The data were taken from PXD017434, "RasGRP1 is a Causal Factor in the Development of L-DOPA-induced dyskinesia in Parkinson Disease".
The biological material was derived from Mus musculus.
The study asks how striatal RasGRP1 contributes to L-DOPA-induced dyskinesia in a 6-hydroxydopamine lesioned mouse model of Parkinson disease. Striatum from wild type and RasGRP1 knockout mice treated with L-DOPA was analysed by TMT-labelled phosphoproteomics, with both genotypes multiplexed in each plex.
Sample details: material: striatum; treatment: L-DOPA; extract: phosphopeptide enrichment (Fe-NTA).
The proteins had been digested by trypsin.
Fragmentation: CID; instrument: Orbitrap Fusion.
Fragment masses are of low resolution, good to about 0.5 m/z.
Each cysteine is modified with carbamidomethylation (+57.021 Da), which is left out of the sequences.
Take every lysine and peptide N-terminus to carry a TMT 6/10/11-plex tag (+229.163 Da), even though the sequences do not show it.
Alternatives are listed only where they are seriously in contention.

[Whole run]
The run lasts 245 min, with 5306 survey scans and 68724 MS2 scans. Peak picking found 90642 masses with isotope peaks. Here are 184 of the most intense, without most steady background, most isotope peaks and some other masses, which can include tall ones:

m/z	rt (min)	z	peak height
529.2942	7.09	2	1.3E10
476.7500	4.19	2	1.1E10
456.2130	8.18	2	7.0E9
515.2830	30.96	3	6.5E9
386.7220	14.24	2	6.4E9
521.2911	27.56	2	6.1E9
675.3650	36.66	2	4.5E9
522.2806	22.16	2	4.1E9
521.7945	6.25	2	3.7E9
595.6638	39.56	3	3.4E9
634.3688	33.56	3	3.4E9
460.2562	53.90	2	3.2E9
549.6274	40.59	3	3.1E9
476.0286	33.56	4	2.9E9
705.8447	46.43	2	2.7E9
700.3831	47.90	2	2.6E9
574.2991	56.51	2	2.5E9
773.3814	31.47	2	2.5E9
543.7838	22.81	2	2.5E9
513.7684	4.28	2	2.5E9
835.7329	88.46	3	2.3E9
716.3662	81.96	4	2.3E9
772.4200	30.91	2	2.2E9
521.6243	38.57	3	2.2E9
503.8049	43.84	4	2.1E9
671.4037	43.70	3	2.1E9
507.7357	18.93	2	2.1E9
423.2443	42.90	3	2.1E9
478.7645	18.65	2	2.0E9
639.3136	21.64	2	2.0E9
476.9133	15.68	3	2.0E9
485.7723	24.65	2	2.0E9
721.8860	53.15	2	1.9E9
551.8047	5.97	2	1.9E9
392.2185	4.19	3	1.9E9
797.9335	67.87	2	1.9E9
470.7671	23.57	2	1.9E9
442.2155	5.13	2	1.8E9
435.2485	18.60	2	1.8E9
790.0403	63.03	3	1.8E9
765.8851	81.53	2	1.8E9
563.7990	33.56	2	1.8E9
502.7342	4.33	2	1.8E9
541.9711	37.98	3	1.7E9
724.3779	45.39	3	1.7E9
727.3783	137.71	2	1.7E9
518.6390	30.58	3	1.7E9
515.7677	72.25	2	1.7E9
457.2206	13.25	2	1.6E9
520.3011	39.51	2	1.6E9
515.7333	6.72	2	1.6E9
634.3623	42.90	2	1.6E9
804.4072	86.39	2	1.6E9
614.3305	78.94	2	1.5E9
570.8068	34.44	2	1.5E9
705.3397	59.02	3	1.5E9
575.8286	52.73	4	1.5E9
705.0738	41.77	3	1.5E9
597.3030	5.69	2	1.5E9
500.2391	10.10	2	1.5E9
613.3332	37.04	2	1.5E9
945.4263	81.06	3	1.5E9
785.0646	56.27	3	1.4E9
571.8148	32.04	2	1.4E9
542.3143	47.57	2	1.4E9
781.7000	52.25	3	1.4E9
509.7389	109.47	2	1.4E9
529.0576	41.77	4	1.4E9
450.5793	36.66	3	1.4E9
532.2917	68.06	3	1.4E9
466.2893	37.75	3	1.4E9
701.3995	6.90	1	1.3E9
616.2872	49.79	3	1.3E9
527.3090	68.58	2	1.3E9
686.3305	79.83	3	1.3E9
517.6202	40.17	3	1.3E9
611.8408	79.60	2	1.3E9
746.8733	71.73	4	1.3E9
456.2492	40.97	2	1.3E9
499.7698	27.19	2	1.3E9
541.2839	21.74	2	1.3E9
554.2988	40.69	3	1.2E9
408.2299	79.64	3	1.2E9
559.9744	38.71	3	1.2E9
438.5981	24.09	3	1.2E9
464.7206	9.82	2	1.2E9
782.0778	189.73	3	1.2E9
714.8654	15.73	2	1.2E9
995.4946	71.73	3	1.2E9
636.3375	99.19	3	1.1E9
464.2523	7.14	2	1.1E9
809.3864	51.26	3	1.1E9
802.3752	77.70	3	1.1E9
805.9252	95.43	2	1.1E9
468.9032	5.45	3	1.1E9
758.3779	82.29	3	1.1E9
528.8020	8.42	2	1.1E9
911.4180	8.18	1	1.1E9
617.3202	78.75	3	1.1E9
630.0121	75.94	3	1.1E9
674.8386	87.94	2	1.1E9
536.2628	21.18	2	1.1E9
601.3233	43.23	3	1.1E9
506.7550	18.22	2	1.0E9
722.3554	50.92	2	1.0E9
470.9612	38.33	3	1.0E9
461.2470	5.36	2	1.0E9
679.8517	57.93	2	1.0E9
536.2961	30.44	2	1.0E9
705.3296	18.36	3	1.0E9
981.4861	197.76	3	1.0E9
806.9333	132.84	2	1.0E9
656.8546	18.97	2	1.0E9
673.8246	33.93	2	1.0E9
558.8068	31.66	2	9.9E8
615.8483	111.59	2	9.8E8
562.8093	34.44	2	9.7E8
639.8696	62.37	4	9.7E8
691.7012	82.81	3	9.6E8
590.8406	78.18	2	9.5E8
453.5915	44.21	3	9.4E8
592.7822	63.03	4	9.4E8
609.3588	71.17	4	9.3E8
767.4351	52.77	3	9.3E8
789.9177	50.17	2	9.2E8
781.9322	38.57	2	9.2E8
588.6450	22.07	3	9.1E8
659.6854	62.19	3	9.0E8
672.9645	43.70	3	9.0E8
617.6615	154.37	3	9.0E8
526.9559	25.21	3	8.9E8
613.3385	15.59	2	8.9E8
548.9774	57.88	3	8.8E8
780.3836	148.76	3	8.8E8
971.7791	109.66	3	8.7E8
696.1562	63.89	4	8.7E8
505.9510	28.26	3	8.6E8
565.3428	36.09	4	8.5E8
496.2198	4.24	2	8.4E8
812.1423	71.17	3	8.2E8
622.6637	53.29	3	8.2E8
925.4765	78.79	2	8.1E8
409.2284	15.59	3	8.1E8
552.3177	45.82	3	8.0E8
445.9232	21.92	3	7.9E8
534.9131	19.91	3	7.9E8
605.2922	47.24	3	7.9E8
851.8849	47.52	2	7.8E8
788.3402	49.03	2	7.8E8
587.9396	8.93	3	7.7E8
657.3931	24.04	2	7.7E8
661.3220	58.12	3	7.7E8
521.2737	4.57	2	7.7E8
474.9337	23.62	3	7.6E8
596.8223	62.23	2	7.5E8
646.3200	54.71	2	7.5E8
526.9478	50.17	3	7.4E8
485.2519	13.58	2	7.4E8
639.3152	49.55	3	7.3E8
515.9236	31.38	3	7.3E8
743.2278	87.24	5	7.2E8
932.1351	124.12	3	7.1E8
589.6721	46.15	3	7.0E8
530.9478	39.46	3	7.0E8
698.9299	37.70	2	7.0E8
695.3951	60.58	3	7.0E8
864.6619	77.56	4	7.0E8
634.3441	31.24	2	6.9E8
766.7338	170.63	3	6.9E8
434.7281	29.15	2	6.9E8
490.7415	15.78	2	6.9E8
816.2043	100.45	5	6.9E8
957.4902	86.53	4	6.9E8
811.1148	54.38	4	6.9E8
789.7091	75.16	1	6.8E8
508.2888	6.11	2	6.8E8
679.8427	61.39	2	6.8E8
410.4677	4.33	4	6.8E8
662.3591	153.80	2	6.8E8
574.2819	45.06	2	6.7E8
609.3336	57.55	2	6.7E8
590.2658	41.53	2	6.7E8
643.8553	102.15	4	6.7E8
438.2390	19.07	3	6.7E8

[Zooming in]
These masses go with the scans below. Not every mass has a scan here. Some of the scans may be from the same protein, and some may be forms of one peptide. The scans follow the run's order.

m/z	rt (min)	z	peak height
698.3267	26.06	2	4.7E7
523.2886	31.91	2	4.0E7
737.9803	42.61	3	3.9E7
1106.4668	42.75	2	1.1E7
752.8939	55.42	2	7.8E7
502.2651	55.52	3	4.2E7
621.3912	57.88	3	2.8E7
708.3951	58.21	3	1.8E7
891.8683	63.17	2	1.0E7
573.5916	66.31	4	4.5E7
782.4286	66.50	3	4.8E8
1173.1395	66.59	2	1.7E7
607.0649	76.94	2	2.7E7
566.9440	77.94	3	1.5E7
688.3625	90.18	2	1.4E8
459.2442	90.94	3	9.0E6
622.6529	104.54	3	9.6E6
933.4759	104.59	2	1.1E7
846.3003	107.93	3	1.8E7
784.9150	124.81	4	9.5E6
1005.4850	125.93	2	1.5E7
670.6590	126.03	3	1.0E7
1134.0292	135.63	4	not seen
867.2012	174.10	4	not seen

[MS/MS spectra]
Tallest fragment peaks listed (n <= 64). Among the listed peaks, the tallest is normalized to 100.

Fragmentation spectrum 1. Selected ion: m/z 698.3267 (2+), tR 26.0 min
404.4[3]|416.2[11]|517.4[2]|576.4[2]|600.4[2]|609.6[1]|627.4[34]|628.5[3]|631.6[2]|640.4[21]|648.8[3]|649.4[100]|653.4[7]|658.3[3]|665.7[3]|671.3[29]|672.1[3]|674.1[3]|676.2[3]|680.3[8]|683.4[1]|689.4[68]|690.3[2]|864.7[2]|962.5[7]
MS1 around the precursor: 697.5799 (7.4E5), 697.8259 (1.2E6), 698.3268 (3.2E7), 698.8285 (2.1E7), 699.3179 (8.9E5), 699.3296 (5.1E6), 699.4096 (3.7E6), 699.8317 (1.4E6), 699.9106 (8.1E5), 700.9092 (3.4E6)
Best candidate: SSPGS(+79.97)PGTPGSR
Confidence: likely
Fragment ions: 404.4 is b2 | 416.2 is y4 | 517.4 is y5 | 627.4 is b5-H3PO4 | 628.5 is b5-H3PO4 isotope | 649.4 is precursor-H3PO4++ | 653.4 is y7-H2O | 671.3 is y7 | 672.1 is y7 isotope | 689.4 is precursor-H2O++ | 962.5 is b8-H2O

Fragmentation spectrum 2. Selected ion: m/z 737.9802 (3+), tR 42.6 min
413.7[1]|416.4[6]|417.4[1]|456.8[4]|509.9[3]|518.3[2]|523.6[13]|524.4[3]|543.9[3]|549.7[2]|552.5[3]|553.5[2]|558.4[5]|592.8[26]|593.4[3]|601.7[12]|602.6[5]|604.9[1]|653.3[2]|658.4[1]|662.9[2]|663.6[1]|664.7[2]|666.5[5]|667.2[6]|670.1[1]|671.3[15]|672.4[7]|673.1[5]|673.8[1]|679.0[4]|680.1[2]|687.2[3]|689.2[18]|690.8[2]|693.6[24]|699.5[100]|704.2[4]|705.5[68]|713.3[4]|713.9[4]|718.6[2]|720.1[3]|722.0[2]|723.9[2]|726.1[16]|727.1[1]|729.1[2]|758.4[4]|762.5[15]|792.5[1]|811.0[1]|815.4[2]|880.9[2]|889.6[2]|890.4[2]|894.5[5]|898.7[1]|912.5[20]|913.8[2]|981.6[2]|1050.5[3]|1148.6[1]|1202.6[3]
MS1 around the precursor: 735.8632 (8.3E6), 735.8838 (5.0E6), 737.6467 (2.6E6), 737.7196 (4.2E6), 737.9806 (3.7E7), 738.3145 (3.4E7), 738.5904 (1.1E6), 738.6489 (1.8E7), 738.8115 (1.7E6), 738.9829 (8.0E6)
Best candidate: S(+79.97)GERSGYSS(+79.97)PGSPGTPGSR
Confidence: unlikely
Also possible: SGERS(+79.97)GYSS(+79.97)PGSPGTPGSR [unlikely]; SGERSGYS(+79.97)S(+79.97)PGSPGTPGSR [unlikely]; SGERSGY(+79.97)SS(+79.97)PGSPGTPGSR [unlikely]
Positional isomers that this scan does not fully resolve.
Fragment ions (best match): 416.4 is y4 | 417.4 is y4 isotope | 456.8 is y10++ | 523.6 is b7++ | 601.7 is b9-H3PO4++ | 671.3 is y7 | 672.4 is y7 isotope | 679.0 is b11-H3PO4++ | 693.6 is y14++ | 699.5 is b10++ | 705.5 is precursor-H3PO4+++ | 758.4 is y8 | 762.5 is b12-H2O++ | 912.5 is y10 | 981.6 is y11-H3PO4 | 1202.6 is b9-H3PO4

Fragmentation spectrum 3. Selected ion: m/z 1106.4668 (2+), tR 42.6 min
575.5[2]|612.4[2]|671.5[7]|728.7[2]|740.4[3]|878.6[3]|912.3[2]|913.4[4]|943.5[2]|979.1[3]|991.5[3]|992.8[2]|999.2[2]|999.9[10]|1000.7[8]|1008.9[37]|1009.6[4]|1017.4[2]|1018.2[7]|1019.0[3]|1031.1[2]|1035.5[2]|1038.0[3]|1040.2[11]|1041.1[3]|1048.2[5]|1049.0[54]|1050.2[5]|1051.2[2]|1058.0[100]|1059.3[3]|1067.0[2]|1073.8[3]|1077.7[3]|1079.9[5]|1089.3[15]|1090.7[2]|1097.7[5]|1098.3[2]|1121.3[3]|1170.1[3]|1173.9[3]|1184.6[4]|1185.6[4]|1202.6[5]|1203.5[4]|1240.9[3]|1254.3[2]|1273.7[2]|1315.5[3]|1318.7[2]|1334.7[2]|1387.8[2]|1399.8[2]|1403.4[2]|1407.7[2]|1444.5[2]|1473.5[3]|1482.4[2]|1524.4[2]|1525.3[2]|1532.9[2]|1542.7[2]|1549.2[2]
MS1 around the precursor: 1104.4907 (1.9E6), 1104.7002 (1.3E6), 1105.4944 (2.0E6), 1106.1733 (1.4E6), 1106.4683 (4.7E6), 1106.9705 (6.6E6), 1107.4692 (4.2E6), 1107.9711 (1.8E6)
Best candidate: S(+79.97)GERSGYSSPGS(+79.97)PGTPGSR
Confidence: unlikely
Also possible: S(+79.97)GERSGYSS(+79.97)PGSPGTPGSR [unlikely]; SGERS(+79.97)GYSS(+79.97)PGSPGTPGSR [unlikely]; SGERS(+79.97)GYSSPGS(+79.97)PGTPGSR [unlikely]
Positional isomers that this scan does not fully resolve.
Fragment ions (best match): 671.5 is y7 | 728.7 is b5-H3PO4 | 740.4 is y8-H3PO4 | 1035.5 is b8-H3PO4 | 1097.7 is precursor-H2O++ | 1202.6 is b9-H2O

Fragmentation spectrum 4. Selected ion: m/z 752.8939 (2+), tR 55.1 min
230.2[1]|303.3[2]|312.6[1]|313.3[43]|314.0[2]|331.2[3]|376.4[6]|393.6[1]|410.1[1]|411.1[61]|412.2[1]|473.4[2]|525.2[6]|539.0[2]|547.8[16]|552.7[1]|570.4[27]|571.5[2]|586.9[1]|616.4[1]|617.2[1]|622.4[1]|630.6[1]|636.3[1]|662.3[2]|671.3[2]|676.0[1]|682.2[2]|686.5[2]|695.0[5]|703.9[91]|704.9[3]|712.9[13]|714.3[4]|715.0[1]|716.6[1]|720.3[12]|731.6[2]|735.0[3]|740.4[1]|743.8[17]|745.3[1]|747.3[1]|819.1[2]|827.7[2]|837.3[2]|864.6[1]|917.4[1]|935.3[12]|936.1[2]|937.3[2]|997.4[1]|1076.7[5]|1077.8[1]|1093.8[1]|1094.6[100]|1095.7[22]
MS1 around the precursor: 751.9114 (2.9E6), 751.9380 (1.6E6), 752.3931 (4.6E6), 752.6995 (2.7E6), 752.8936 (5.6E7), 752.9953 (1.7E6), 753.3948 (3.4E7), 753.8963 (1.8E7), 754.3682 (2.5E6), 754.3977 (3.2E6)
Best candidate: T(+79.97)PPGSGEPPK
Confidence: probable
Fragment ions: 376.4 is y1 | 411.1 is b1 | 412.2 is b1 isotope | 539.0 is y9-H2O++ | 547.8 is y9++ | 570.4 is y3 | 571.5 is y3 isotope | 703.9 is precursor-H3PO4++ | 743.8 is precursor-H2O++ | 935.3 is b7 | 1076.7 is y9-H2O | 1077.8 is y9-H2O isotope | 1094.6 is y9 | 1095.7 is y9 isotope

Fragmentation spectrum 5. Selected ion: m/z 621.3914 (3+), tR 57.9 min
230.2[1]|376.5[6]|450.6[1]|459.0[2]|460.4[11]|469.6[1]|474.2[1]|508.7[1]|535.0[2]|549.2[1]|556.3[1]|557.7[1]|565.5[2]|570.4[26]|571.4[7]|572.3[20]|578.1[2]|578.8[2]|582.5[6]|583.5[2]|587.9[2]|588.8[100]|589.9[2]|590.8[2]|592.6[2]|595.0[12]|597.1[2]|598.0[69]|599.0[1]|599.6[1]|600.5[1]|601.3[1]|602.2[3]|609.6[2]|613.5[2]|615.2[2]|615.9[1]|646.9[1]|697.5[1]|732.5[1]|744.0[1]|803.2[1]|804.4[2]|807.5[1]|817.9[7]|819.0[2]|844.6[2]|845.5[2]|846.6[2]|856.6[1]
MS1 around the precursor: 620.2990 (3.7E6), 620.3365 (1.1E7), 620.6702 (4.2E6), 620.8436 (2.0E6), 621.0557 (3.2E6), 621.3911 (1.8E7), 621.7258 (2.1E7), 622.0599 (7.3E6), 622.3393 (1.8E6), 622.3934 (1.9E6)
Best candidate: KVAVVRT(+79.97)PPK
Confidence: possible
Fragment ions: 570.4 is y3 | 571.4 is y3 isotope | 598.0 is b7-H3PO4++

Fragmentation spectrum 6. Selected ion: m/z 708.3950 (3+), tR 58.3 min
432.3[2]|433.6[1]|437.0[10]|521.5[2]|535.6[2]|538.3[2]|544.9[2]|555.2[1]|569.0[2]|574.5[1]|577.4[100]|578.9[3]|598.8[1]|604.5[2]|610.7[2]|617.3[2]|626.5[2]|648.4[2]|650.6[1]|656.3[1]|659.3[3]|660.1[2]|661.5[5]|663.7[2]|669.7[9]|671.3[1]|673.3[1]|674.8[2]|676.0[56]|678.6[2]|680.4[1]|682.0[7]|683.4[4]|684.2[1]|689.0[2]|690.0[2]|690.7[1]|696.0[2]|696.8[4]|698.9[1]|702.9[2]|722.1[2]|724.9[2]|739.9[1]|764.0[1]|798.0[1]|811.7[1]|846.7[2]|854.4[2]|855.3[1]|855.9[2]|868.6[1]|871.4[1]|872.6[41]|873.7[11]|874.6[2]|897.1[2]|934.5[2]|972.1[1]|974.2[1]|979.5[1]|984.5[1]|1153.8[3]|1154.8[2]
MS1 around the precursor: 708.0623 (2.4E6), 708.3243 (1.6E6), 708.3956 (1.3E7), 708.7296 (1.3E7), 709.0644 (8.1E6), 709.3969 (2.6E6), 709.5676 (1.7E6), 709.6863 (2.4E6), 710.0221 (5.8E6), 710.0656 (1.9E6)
Best candidate: TTPS(+79.97)PKTPPGSASK
Confidence: likely
Also possible: TTPSPKT(+79.97)PPGSASK [unlikely]
Positional isomers that this scan does not fully resolve.
Fragment ions (best match): 432.3 is b2 | 437.0 is y7++ | 577.4 is b7-H3PO4++ | 661.5 is y5-NH3 | 676.0 is precursor-H3PO4+++ | 846.7 is y12++ | 872.6 is y7 | 873.7 is y7 isotope | 1153.8 is b7-H3PO4 | 1154.8 is b7-H3PO4 isotope

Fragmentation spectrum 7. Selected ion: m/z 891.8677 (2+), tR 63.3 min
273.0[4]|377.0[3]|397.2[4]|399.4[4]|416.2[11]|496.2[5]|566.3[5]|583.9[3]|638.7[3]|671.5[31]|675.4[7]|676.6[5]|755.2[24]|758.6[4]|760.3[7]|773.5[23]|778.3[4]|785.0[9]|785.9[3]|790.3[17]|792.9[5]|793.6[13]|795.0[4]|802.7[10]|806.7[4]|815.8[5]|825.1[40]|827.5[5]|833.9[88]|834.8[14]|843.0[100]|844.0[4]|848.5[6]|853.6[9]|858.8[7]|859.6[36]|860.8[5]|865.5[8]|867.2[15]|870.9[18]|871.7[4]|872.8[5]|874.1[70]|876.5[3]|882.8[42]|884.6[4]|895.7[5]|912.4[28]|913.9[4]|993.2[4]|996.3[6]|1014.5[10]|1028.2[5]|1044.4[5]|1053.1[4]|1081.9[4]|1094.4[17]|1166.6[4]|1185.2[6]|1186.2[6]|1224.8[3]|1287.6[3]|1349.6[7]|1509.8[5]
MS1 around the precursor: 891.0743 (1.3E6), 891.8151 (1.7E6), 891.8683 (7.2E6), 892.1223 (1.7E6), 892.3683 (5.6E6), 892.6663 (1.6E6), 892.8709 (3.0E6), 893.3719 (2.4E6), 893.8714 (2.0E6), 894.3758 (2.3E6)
Best candidate: S(+79.97)GYSS(+79.97)PGSPGTPGSR
Confidence: possible
Also possible: S(+79.97)GYS(+79.97)SPGSPGTPGSR [unlikely]; SGY(+79.97)SS(+79.97)PGSPGTPGSR [unlikely]; SGYS(+79.97)S(+79.97)PGSPGTPGSR [unlikely]
Positional isomers that this scan does not fully resolve.
Fragment ions (best match): 397.2 is b1 | 416.2 is y4 | 583.9 is y12++ | 671.5 is y7 | 773.5 is b5-H3PO4 | 843.0 is precursor-H3PO4++ | 882.8 is precursor-H2O++ | 912.4 is y10 | 1014.5 is b8-H3PO4 | 1094.4 is b8-H2O | 1166.6 is y12 | 1349.6 is b11-H2O

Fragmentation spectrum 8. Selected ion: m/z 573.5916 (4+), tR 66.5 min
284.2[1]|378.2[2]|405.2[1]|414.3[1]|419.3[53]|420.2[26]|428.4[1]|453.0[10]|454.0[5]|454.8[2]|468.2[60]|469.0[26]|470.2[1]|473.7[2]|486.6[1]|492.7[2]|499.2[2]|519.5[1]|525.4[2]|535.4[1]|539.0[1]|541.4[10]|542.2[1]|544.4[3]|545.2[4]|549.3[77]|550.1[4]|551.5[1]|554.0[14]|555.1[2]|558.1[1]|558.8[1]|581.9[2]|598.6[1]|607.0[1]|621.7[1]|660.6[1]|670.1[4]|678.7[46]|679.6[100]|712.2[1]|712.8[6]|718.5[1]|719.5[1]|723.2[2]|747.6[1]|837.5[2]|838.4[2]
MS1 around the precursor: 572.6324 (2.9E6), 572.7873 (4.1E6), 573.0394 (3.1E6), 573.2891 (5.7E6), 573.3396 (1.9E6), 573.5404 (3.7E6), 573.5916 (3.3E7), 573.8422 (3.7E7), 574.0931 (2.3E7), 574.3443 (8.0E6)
Best candidate: VAVVRT(+79.97)PPKSPSASK
Confidence: likely
Also possible: VAVVRTPPKS(+79.97)PSASK [unlikely]
Positional isomers that this scan does not fully resolve.
Fragment ions (best match): 419.3 is b6-H3PO4++ | 453.0 is y9+++ | 468.2 is b6++ or b7-H3PO4++ | 549.3 is precursor-H3PO4++++ | 554.0 is b12-H3PO4+++ | 670.1 is y9-H2O++ | 678.7 is y9++

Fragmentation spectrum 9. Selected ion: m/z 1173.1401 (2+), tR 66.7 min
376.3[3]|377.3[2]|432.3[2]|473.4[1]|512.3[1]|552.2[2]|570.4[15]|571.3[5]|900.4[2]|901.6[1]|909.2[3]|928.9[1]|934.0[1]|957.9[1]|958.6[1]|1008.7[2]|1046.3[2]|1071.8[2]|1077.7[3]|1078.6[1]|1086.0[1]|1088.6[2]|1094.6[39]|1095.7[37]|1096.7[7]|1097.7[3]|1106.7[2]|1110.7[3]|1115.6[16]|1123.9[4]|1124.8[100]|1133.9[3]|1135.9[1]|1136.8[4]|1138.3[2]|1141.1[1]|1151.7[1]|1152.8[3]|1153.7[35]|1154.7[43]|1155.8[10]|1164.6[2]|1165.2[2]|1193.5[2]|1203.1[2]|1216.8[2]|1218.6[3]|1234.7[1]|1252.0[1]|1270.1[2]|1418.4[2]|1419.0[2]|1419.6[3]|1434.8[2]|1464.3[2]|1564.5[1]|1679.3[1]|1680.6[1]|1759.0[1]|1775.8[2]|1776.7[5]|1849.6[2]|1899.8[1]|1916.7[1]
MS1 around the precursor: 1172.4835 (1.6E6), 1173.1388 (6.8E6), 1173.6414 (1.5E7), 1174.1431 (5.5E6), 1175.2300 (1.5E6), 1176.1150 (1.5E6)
Compared with scan 4, this peptide measures about 840.49 Da heavier. The peaks in common include scan 4's y1, y3 and y9.
Best candidate: TTPSPKT(+79.97)PPGSGEPPK
Confidence: possible
Also possible: TTPS(+79.97)PKTPPGSGEPPK [possible]
Positional isomers that this scan does not fully resolve.
Fragment ions (best match): 376.3 is y1 | 570.4 is y3 | 571.3 is y3 isotope | 900.4 is y7 | 901.6 is y7 isotope | 1077.7 is y9-NH3 | 1078.6 is y9-NH3 isotope | 1094.6 is y9 | 1153.7 is b7-H3PO4

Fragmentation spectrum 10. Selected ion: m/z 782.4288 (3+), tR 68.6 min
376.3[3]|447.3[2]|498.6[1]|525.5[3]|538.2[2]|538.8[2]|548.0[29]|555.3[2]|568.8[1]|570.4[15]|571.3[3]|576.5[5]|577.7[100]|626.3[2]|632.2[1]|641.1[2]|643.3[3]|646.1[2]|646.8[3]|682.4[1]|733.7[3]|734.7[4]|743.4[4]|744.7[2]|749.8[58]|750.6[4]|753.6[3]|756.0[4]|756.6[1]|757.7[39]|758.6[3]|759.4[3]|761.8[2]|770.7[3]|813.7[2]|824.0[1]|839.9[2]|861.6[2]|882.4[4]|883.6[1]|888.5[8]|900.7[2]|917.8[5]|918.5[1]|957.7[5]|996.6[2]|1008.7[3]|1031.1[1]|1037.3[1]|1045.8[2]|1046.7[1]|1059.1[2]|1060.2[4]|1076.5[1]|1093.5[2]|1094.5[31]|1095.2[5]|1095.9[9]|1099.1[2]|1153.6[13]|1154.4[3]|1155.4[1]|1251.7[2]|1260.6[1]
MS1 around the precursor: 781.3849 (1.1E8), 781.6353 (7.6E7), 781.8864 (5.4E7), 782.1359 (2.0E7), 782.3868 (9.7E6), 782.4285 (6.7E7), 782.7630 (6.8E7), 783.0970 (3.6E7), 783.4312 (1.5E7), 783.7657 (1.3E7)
Best candidate: TTPS(+79.97)PKTPPGSGEPPK
Confidence: possible
Also possible: TTPSPKT(+79.97)PPGSGEPPK [unlikely]; TT(+79.97)PSPKTPPGSGEPPK [unlikely]
Positional isomers that this scan does not fully resolve.
Fragment ions (best match): 376.3 is y1 | 548.0 is y9++ | 570.4 is y3 | 571.3 is y3 isotope | 577.7 is b7-H3PO4++ | 749.8 is precursor-H3PO4+++ | 882.4 is y7-H2O | 883.6 is y7-H2O isotope | 957.7 is y14++ | 1094.5 is y9 | 1153.6 is b7-H3PO4 | 1251.7 is b7

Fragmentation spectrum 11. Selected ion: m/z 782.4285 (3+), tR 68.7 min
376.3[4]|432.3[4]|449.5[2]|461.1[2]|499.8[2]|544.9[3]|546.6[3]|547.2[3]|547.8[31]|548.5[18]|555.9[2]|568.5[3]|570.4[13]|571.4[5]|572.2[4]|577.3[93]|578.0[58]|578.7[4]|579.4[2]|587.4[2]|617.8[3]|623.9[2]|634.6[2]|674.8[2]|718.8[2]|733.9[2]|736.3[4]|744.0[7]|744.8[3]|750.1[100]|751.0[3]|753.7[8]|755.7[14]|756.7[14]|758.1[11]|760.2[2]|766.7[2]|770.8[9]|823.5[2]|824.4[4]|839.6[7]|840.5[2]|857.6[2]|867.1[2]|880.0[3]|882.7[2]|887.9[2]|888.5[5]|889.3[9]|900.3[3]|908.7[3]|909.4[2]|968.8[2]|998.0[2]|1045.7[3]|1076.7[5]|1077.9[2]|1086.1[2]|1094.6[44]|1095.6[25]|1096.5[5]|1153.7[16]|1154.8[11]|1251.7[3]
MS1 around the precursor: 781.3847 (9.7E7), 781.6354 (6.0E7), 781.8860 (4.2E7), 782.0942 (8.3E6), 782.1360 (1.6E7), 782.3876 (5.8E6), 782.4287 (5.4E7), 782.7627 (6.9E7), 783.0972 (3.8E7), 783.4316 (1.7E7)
Compared with scan 4, the neutral mass is about 840.49 Da heavier. Recurring here: scan 4's y1, y3, y9 and y9++. Shifted by that mass: that scan's b1 to 1251.7 (b7 here).
Best candidate: TTPS(+79.97)PKTPPGSGEPPK
Confidence: likely
Also possible: TTPSPKT(+79.97)PPGSGEPPK [unlikely]
Positional isomers that this scan does not fully resolve.
Fragment ions (best match): 376.3 is y1 | 432.3 is b2 | 547.8 is y9++ | 570.4 is y3 | 571.4 is y3 isotope | 577.3 is b7-H3PO4++ | 750.1 is precursor-H3PO4+++ | 839.6 is b13-H3PO4++ | 908.7 is y14-H3PO4++ | 1094.6 is y9 | 1095.6 is y9 isotope | 1153.7 is b7-H3PO4 | 1154.8 is b7-H3PO4 isotope | 1251.7 is b7

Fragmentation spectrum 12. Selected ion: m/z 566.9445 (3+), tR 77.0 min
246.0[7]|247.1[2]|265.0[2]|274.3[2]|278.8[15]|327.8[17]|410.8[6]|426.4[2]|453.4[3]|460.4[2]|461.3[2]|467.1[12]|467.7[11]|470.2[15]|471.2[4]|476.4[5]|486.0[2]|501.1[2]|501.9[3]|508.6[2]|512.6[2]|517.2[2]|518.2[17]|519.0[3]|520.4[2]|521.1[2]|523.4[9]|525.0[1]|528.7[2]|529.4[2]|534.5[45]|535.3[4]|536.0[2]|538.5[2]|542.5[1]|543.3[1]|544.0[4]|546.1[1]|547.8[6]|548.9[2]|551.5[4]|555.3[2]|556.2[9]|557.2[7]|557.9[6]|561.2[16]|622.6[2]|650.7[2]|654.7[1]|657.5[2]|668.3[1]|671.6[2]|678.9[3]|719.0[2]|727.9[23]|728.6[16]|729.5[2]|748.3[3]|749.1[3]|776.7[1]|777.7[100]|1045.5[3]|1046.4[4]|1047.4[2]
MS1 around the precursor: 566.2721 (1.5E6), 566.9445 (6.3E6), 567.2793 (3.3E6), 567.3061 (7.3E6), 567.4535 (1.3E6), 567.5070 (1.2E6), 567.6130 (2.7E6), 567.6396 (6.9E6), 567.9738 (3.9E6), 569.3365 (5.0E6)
Best candidate: SRT(+79.97)PS(+79.97)LPTPPTR
Confidence: unlikely
Also possible: SRT(+79.97)PSLPT(+79.97)PPTR [unlikely]; S(+79.97)RTPS(+79.97)LPTPPTR [unlikely]; S(+79.97)RTPSLPT(+79.97)PPTR [unlikely]
Positional isomers that this scan does not fully resolve.
Fragment ions (best match): 278.8 is b3-H3PO4++ | 327.8 is b3++ | 410.8 is b5-H3PO4++ | 467.1 is b6-H3PO4++ | 470.2 is y4 | 471.2 is y4 isotope | 523.4 is y9++ | 534.5 is precursor-H3PO4+++ | 561.2 is precursor-H2O+++ | 1045.5 is y9

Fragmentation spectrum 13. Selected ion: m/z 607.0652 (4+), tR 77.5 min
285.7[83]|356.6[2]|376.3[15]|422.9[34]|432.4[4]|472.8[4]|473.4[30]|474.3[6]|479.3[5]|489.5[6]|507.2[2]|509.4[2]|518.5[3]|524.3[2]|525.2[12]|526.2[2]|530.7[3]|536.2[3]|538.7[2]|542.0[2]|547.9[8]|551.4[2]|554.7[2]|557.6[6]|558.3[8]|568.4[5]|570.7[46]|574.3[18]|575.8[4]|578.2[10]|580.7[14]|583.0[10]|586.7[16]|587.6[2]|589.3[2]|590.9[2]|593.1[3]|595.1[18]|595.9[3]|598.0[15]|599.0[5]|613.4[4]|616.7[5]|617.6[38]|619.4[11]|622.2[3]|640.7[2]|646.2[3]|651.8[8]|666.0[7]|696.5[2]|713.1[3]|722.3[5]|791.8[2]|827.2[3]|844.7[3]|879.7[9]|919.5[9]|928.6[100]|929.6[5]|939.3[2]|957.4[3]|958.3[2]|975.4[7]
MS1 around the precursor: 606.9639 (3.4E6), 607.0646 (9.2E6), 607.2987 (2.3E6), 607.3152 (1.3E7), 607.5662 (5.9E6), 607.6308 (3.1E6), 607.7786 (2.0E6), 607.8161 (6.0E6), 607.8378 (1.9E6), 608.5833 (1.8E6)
Relative to scan 4, this peptide measures about 920.46 Da heavier. Recurring here: scan 4's y1, y3 and y9++.
Best candidate: TTPS(+79.97)PKT(+79.97)PPGSGEPPK
Confidence: likely
Also possible: TT(+79.97)PSPKT(+79.97)PPGSGEPPK [unlikely]; TTPS(+79.97)PKTPPGS(+79.97)GEPPK [unlikely]
Positional isomers that this scan does not fully resolve.
Fragment ions (best match): 285.7 is y3++ | 376.3 is y1 | 432.4 is b2 | 473.4 is y2 | 474.3 is y2 isotope | 547.9 is y9++ | 570.7 is y3 | 583.0 is precursor-H3PO4++++ | 617.6 is b7-H3PO4++ | 666.0 is b8-H3PO4++ | 696.5 is b4 | 879.7 is b13-H3PO4++ | 919.5 is b13-H2O++ | 928.6 is b13++

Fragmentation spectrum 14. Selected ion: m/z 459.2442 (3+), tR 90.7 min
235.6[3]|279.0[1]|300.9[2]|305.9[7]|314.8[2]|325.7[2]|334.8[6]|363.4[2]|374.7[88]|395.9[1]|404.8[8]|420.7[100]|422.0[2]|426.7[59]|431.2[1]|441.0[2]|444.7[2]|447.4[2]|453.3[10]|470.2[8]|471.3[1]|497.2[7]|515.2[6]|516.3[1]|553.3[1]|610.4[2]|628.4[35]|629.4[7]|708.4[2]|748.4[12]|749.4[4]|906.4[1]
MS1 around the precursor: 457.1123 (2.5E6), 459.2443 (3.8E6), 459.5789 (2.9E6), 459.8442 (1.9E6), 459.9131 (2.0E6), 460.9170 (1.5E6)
Best candidate: TPSLPT(+79.97)PPTR
Confidence: probable
Fragment ions: 235.6 is y4++ | 325.7 is y6-H3PO4++ | 374.7 is y6++ | 404.8 is b6-H3PO4++ | 426.7 is precursor-H3PO4+++ | 470.2 is y4 | 471.3 is y4 isotope | 497.2 is b3-H2O | 515.2 is b3 | 516.3 is b3 isotope | 553.3 is y5-H3PO4 | 610.4 is b4-H2O | 628.4 is b4 | 629.4 is b4 isotope | 748.4 is y6 | 749.4 is y6 isotope | 906.4 is b6

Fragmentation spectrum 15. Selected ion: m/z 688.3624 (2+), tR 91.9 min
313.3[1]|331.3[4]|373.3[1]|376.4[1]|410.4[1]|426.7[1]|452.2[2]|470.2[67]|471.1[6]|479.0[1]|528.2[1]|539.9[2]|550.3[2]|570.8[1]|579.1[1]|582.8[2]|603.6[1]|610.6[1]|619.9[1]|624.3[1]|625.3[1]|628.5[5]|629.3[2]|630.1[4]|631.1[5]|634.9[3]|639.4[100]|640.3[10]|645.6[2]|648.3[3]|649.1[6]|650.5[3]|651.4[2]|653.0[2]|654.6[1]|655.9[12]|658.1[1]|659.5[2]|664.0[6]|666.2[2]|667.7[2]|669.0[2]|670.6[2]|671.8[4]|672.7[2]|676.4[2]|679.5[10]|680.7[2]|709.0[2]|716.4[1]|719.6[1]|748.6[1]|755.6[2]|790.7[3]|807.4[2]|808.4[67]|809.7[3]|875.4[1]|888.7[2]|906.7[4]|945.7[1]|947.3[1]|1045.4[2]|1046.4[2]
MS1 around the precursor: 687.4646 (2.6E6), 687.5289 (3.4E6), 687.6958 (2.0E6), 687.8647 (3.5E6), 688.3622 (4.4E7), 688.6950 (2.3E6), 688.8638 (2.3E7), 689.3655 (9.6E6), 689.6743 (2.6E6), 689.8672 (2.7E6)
Same neutral mass as scan 14, in a different charge state. Shared peaks include scan 14's b4, b6 and y4.
Best candidate: TPSLPT(+79.97)PPTR
Confidence: confident
Fragment ions: 331.3 is b1 | 470.2 is y4 | 471.1 is y4 isotope | 628.5 is b4 | 629.3 is b4 isotope | 639.4 is precursor-H3PO4++ | 650.5 is y6-H3PO4 | 679.5 is precursor-H2O++ | 808.4 is b6-H3PO4 | 906.7 is b6

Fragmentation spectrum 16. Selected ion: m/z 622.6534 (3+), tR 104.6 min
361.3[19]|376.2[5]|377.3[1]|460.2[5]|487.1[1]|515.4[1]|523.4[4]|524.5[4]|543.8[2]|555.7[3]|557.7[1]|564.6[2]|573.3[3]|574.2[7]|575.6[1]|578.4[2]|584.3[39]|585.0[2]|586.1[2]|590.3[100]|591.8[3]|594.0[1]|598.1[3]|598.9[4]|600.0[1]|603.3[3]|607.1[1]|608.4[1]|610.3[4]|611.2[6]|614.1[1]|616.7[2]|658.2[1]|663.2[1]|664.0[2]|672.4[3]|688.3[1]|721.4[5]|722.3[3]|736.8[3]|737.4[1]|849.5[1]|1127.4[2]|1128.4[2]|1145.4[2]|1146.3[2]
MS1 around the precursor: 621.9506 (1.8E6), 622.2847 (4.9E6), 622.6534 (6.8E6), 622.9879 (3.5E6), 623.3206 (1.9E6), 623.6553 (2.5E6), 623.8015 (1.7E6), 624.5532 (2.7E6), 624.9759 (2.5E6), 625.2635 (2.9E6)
Best candidate: YTAGSAS(+79.97)PTPTFK
Confidence: probable
Fragment ions: 361.3 is y4++ | 376.2 is y1 | 377.3 is y1 isotope | 460.2 is y6++ | 523.4 is y2 | 590.3 is precursor-H3PO4+++ | 616.7 is precursor-H2O+++ | 672.4 is b11++ | 721.4 is y4 | 849.5 is b7-H3PO4 | 1127.4 is b9-H2O

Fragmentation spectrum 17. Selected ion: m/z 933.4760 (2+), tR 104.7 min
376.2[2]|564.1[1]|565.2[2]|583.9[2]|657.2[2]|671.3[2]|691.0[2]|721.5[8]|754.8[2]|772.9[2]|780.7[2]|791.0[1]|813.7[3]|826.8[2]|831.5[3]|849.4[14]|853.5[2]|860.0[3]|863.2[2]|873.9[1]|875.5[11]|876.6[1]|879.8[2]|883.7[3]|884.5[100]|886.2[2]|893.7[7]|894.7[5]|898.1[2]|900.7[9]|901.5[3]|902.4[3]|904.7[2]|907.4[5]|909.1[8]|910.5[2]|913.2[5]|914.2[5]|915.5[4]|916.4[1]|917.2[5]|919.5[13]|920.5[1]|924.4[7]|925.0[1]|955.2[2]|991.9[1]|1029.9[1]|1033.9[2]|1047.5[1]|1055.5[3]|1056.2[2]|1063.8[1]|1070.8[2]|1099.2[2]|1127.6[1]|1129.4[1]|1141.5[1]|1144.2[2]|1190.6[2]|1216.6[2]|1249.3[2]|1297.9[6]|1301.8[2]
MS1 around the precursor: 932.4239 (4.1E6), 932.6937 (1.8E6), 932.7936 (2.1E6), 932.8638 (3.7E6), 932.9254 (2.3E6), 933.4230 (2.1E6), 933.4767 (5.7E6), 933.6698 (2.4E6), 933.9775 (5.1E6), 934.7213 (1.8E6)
Best candidate: YTAGSAS(+79.97)PTPTFK
Confidence: probable
Also possible: YTAGS(+79.97)ASPTPTFK [unlikely]
Positional isomers that this scan does not fully resolve.
Fragment ions (best match): 721.5 is y4 | 849.4 is b7-H3PO4 | 884.5 is precursor-H3PO4++ | 919.5 is y6 | 920.5 is y6 isotope | 1047.5 is b9-H3PO4

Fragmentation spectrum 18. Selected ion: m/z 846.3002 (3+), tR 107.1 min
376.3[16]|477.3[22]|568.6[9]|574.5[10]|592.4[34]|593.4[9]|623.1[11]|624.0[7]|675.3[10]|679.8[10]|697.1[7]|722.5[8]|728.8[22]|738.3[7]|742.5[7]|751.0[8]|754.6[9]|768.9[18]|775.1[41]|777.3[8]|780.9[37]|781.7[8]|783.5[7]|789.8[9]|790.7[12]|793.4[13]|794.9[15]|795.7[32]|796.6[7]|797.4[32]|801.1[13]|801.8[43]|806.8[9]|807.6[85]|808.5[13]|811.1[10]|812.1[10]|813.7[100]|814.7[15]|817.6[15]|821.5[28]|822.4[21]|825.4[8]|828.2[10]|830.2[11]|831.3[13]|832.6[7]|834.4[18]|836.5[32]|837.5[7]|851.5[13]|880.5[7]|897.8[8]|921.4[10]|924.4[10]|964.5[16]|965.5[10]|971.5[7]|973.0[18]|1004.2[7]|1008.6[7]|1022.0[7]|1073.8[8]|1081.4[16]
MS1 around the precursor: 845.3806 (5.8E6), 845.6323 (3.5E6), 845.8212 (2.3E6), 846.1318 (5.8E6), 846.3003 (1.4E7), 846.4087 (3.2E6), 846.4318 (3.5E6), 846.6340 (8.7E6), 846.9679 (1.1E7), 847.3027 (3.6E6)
Best candidate: no confident match

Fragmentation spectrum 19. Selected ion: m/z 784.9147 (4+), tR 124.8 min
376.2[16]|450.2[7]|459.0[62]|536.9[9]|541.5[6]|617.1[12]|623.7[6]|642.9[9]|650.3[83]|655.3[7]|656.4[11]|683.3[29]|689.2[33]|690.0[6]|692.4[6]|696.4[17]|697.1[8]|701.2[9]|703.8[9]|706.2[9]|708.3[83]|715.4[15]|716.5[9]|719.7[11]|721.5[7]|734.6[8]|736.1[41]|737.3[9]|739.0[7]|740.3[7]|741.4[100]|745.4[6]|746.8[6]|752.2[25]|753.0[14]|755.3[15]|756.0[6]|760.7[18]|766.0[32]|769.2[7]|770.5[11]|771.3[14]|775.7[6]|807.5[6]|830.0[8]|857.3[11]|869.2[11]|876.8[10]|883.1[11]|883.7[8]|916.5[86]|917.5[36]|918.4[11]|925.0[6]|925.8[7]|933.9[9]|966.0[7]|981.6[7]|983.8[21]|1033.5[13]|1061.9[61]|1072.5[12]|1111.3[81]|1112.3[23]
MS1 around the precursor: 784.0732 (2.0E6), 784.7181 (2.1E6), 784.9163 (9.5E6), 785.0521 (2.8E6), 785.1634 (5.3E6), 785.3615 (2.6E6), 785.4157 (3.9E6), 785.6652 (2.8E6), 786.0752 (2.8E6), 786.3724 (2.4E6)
Best candidate: AST(+79.97)PKEQDLEGATVVGVPGEEQK
Confidence: likely
Also possible: AS(+79.97)TPKEQDLEGATVVGVPGEEQK [unlikely]; ASTPKEQDLEGAT(+79.97)VVGVPGEEQK [unlikely]
Positional isomers that this scan does not fully resolve.
Fragment ions (best match): 376.2 is y1 | 459.0 is y6++ | 536.9 is y8++ | 745.4 is y4-NH3 | 760.7 is precursor-H3PO4++++ | 770.5 is b10-H3PO4++ | 883.7 is b12++ | 916.5 is y6 | 917.5 is y6 isotope | 925.0 is b13-H2O++ | 933.9 is b13++ | 1033.5 is b15++ | 1061.9 is b16++ or b17-H3PO4++ | 1072.5 is y8 | 1111.3 is b17++

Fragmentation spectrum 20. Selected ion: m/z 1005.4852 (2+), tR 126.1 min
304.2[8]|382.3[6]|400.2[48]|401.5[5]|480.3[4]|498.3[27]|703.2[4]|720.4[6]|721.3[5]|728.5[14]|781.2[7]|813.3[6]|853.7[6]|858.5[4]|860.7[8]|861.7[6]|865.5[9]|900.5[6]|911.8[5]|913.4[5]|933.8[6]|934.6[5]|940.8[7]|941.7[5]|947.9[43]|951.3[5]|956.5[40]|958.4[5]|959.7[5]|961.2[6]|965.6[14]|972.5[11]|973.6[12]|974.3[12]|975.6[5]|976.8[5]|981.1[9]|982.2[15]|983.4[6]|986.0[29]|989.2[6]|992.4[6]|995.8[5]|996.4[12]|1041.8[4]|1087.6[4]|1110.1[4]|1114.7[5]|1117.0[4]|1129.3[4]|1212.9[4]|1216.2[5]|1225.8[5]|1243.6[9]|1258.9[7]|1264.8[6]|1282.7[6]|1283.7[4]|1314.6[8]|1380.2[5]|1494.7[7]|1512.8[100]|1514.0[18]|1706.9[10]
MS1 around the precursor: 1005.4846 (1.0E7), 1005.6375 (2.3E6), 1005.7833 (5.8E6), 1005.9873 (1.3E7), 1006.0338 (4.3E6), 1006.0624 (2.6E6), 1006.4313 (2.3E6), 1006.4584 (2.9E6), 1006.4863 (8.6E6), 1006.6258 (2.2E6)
Best candidate: ST(+79.97)PTAEDVTAPLVDER
Confidence: likely
Also possible: S(+79.97)TPTAEDVTAPLVDER [unlikely]
Positional isomers that this scan does not fully resolve.
Fragment ions (best match): 304.2 is y2 | 400.2 is b2-H3PO4 | 480.3 is b2-H2O | 498.3 is b2 | 728.5 is y6 | 900.5 is y8 | 913.4 is b7-H3PO4 | 956.5 is precursor-H3PO4++ | 996.4 is precursor-H2O++ | 1114.7 is y10 | 1225.8 is y11-H2O | 1243.6 is y11 | 1282.7 is b10 | 1283.7 is b10 isotope | 1314.6 is y12 | 1494.7 is y14-H2O | 1512.8 is y14 | 1514.0 is y14 isotope | 1706.9 is b14

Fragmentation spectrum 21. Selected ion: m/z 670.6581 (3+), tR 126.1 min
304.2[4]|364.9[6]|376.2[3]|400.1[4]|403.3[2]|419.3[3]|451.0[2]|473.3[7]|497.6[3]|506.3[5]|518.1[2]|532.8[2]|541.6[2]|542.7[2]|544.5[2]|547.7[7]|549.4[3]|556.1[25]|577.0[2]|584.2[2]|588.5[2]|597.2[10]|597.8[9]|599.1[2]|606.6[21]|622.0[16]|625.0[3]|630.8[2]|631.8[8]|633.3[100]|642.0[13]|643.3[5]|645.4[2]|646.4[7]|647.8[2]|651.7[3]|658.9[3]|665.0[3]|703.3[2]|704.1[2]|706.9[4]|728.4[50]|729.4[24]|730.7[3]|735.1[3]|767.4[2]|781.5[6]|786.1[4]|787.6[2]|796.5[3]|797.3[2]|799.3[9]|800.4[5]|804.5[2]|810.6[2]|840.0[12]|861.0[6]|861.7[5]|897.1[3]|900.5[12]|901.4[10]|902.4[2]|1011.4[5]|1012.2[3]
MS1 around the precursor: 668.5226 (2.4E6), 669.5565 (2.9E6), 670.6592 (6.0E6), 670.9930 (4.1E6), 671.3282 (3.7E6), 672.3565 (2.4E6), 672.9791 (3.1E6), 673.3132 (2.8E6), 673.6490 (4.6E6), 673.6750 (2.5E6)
Best candidate: ST(+79.97)PTAEDVTAPLVDER
Confidence: likely
Also possible: S(+79.97)TPTAEDVTAPLVDER [unlikely]; STPT(+79.97)AEDVTAPLVDER [unlikely]
Positional isomers that this scan does not fully resolve.
Fragment ions (best match): 304.2 is y2 | 419.3 is y3 | 556.1 is b8++ | 597.2 is b9-H2O++ | 606.6 is b9++ | 633.3 is b10-H2O++ | 642.0 is b10++ | 728.4 is y6 | 729.4 is y6 isotope | 767.4 is b5 | 799.3 is y7 | 800.4 is y7 isotope | 900.5 is y8 | 1011.4 is b7 | 1012.2 is b7 isotope

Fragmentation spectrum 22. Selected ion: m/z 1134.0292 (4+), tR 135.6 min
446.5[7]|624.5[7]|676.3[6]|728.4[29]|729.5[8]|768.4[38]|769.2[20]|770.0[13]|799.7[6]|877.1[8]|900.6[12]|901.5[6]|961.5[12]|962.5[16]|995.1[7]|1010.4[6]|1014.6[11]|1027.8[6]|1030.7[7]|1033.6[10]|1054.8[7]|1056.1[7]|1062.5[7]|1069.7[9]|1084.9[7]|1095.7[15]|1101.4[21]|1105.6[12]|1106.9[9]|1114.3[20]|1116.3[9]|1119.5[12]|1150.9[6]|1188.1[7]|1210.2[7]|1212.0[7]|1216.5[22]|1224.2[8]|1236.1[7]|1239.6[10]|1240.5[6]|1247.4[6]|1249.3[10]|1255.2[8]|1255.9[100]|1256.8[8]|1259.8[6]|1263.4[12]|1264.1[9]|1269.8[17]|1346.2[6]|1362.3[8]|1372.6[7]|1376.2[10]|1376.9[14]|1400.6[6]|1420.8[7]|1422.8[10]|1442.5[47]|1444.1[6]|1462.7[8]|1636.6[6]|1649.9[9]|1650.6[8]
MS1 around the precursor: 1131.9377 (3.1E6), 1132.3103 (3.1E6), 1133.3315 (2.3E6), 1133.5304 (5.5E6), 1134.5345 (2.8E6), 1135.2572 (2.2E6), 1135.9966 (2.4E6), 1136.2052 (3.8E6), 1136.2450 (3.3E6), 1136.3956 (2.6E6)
Best candidate: ESPPQPPADDGAEEPGSETSDAKST(+79.97)PTAEDVTAPLVDER with an M+2 precursor
Confidence: possible
Also possible: ESPPQPPADDGAEEPGSETSDAKS(+79.97)TPTAEDVTAPLVDER with an M+2 precursor [unlikely]; ESPPQPPADDGAEEPGSETSDAKSTPT(+79.97)AEDVTAPLVDER with an M+2 precursor [unlikely]
Positional isomers that this scan does not fully resolve.
Fragment ions (best match): 728.4 is y6 | 729.5 is y6 isotope | 768.4 is b5 | 900.6 is y8 | 901.5 is y8 isotope | 961.5 is y25+++ | 962.5 is b7 | 1033.6 is b8 | 1056.1 is y18-H3PO4++ | 1069.7 is y17++ | 1095.7 is b20-H2O++ | 1376.2 is b23++ | 1649.9 is b14

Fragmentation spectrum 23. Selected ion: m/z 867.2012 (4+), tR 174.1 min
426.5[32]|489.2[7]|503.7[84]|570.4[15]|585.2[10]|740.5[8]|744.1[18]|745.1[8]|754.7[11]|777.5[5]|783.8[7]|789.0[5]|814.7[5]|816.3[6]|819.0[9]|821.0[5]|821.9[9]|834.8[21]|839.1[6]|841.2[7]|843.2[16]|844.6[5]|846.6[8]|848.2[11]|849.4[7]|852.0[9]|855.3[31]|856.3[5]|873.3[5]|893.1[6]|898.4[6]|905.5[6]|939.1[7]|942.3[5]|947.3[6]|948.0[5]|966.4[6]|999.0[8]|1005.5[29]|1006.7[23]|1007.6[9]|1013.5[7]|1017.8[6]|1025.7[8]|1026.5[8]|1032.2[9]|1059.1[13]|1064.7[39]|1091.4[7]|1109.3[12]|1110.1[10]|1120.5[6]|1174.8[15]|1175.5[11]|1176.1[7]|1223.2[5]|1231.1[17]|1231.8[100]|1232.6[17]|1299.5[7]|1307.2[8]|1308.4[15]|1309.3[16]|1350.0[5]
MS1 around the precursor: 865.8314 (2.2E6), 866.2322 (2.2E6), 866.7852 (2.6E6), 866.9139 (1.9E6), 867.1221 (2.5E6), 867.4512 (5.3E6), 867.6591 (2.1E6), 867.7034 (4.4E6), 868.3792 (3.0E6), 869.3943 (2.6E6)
Best candidate: NESKETLFS(+79.97)PVSTEEMLPGPPSPPK
Confidence: possible
Also possible: NESKETLFSPVS(+79.97)TEEMLPGPPSPPK [unlikely]; NESKETLFSPVST(+79.97)EEMLPGPPSPPK [unlikely]; NESKET(+79.97)LFSPVSTEEMLPGPPSPPK [unlikely]
Positional isomers that this scan does not fully resolve.
Fragment ions (best match): 426.5 is y6++ | 503.7 is y8++ | 570.4 is y3 | 754.7 is y5 or y12++ | 1005.5 is y8 | 1006.7 is y8 isotope | 1109.3 is b15++ | 1174.8 is b16++ | 1231.1 is b17++ or b18-H3PO4++ | 1308.4 is b19++

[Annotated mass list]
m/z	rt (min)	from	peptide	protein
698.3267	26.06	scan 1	SSPGS(+79.97)PGTPGSR (uncertain)	Mapt, if the peptide is right
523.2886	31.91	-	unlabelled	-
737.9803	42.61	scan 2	S(+79.97)GERSGYSS(+79.97)PGSPGTPGSR (only a guess)	Mapt, if the peptide is right
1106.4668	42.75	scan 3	S(+79.97)GERSGYSSPGS(+79.97)PGTPGSR (only a guess)	Mapt, if the peptide is right
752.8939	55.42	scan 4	T(+79.97)PPGSGEPPK	Mapt
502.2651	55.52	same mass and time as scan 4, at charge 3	T(+79.97)PPGSGEPPK	Mapt
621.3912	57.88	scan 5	KVAVVRT(+79.97)PPK (only a guess)	Mapt, if the peptide is right
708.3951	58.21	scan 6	TTPS(+79.97)PKTPPGSASK (site uncertain)	a variant or close relative of Mapt
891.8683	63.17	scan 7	S(+79.97)GYSS(+79.97)PGSPGTPGSR (site uncertain)	Mapt
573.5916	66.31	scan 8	VAVVRT(+79.97)PPKSPSASK (site uncertain)	Mapt
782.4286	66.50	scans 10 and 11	TTPS(+79.97)PKTPPGSGEPPK (site uncertain)	Mapt
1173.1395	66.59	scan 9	TTPSPKT(+79.97)PPGSGEPPK (site uncertain)	Mapt
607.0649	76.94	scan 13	TTPS(+79.97)PKT(+79.97)PPGSGEPPK (site uncertain)	Mapt
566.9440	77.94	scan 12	SRT(+79.97)PS(+79.97)LPTPPTR (only a guess)	Mapt, if the peptide is right
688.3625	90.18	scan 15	TPSLPT(+79.97)PPTR	Mapt
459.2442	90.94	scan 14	TPSLPT(+79.97)PPTR	Mapt
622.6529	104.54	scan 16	YTAGSAS(+79.97)PTPTFK	Bltp1
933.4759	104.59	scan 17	YTAGSAS(+79.97)PTPTFK (site uncertain)	Bltp1
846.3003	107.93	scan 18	unlabelled	-
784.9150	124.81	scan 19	AST(+79.97)PKEQDLEGATVVGVPGEEQK (site uncertain)	Mapt
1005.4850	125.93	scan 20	ST(+79.97)PTAEDVTAPLVDER (site uncertain)	Mapt
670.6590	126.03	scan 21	ST(+79.97)PTAEDVTAPLVDER (site uncertain)	Mapt
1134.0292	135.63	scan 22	ESPPQPPADDGAEEPGSETSDAKST(+79.97)PTAEDVTAPLVDER with an M+2 precursor (only a guess)	Mapt, if the peptide is right
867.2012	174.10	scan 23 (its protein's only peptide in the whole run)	NESKETLFS(+79.97)PVSTEEMLPGPPSPPK (site uncertain)	DNA polymerase theta (Q7TQC0) (rests on one peptide)

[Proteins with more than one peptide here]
- Scans 4, 6, 7, 8, 9, 10, 11, 13, 14, 15, 19, 20 and 21: 8 peptides of Microtubule-associated protein tau (Mapt, P10637) or of its close relatives. Scans 1, 2, 3, 5, 12 and 22 may belong here too.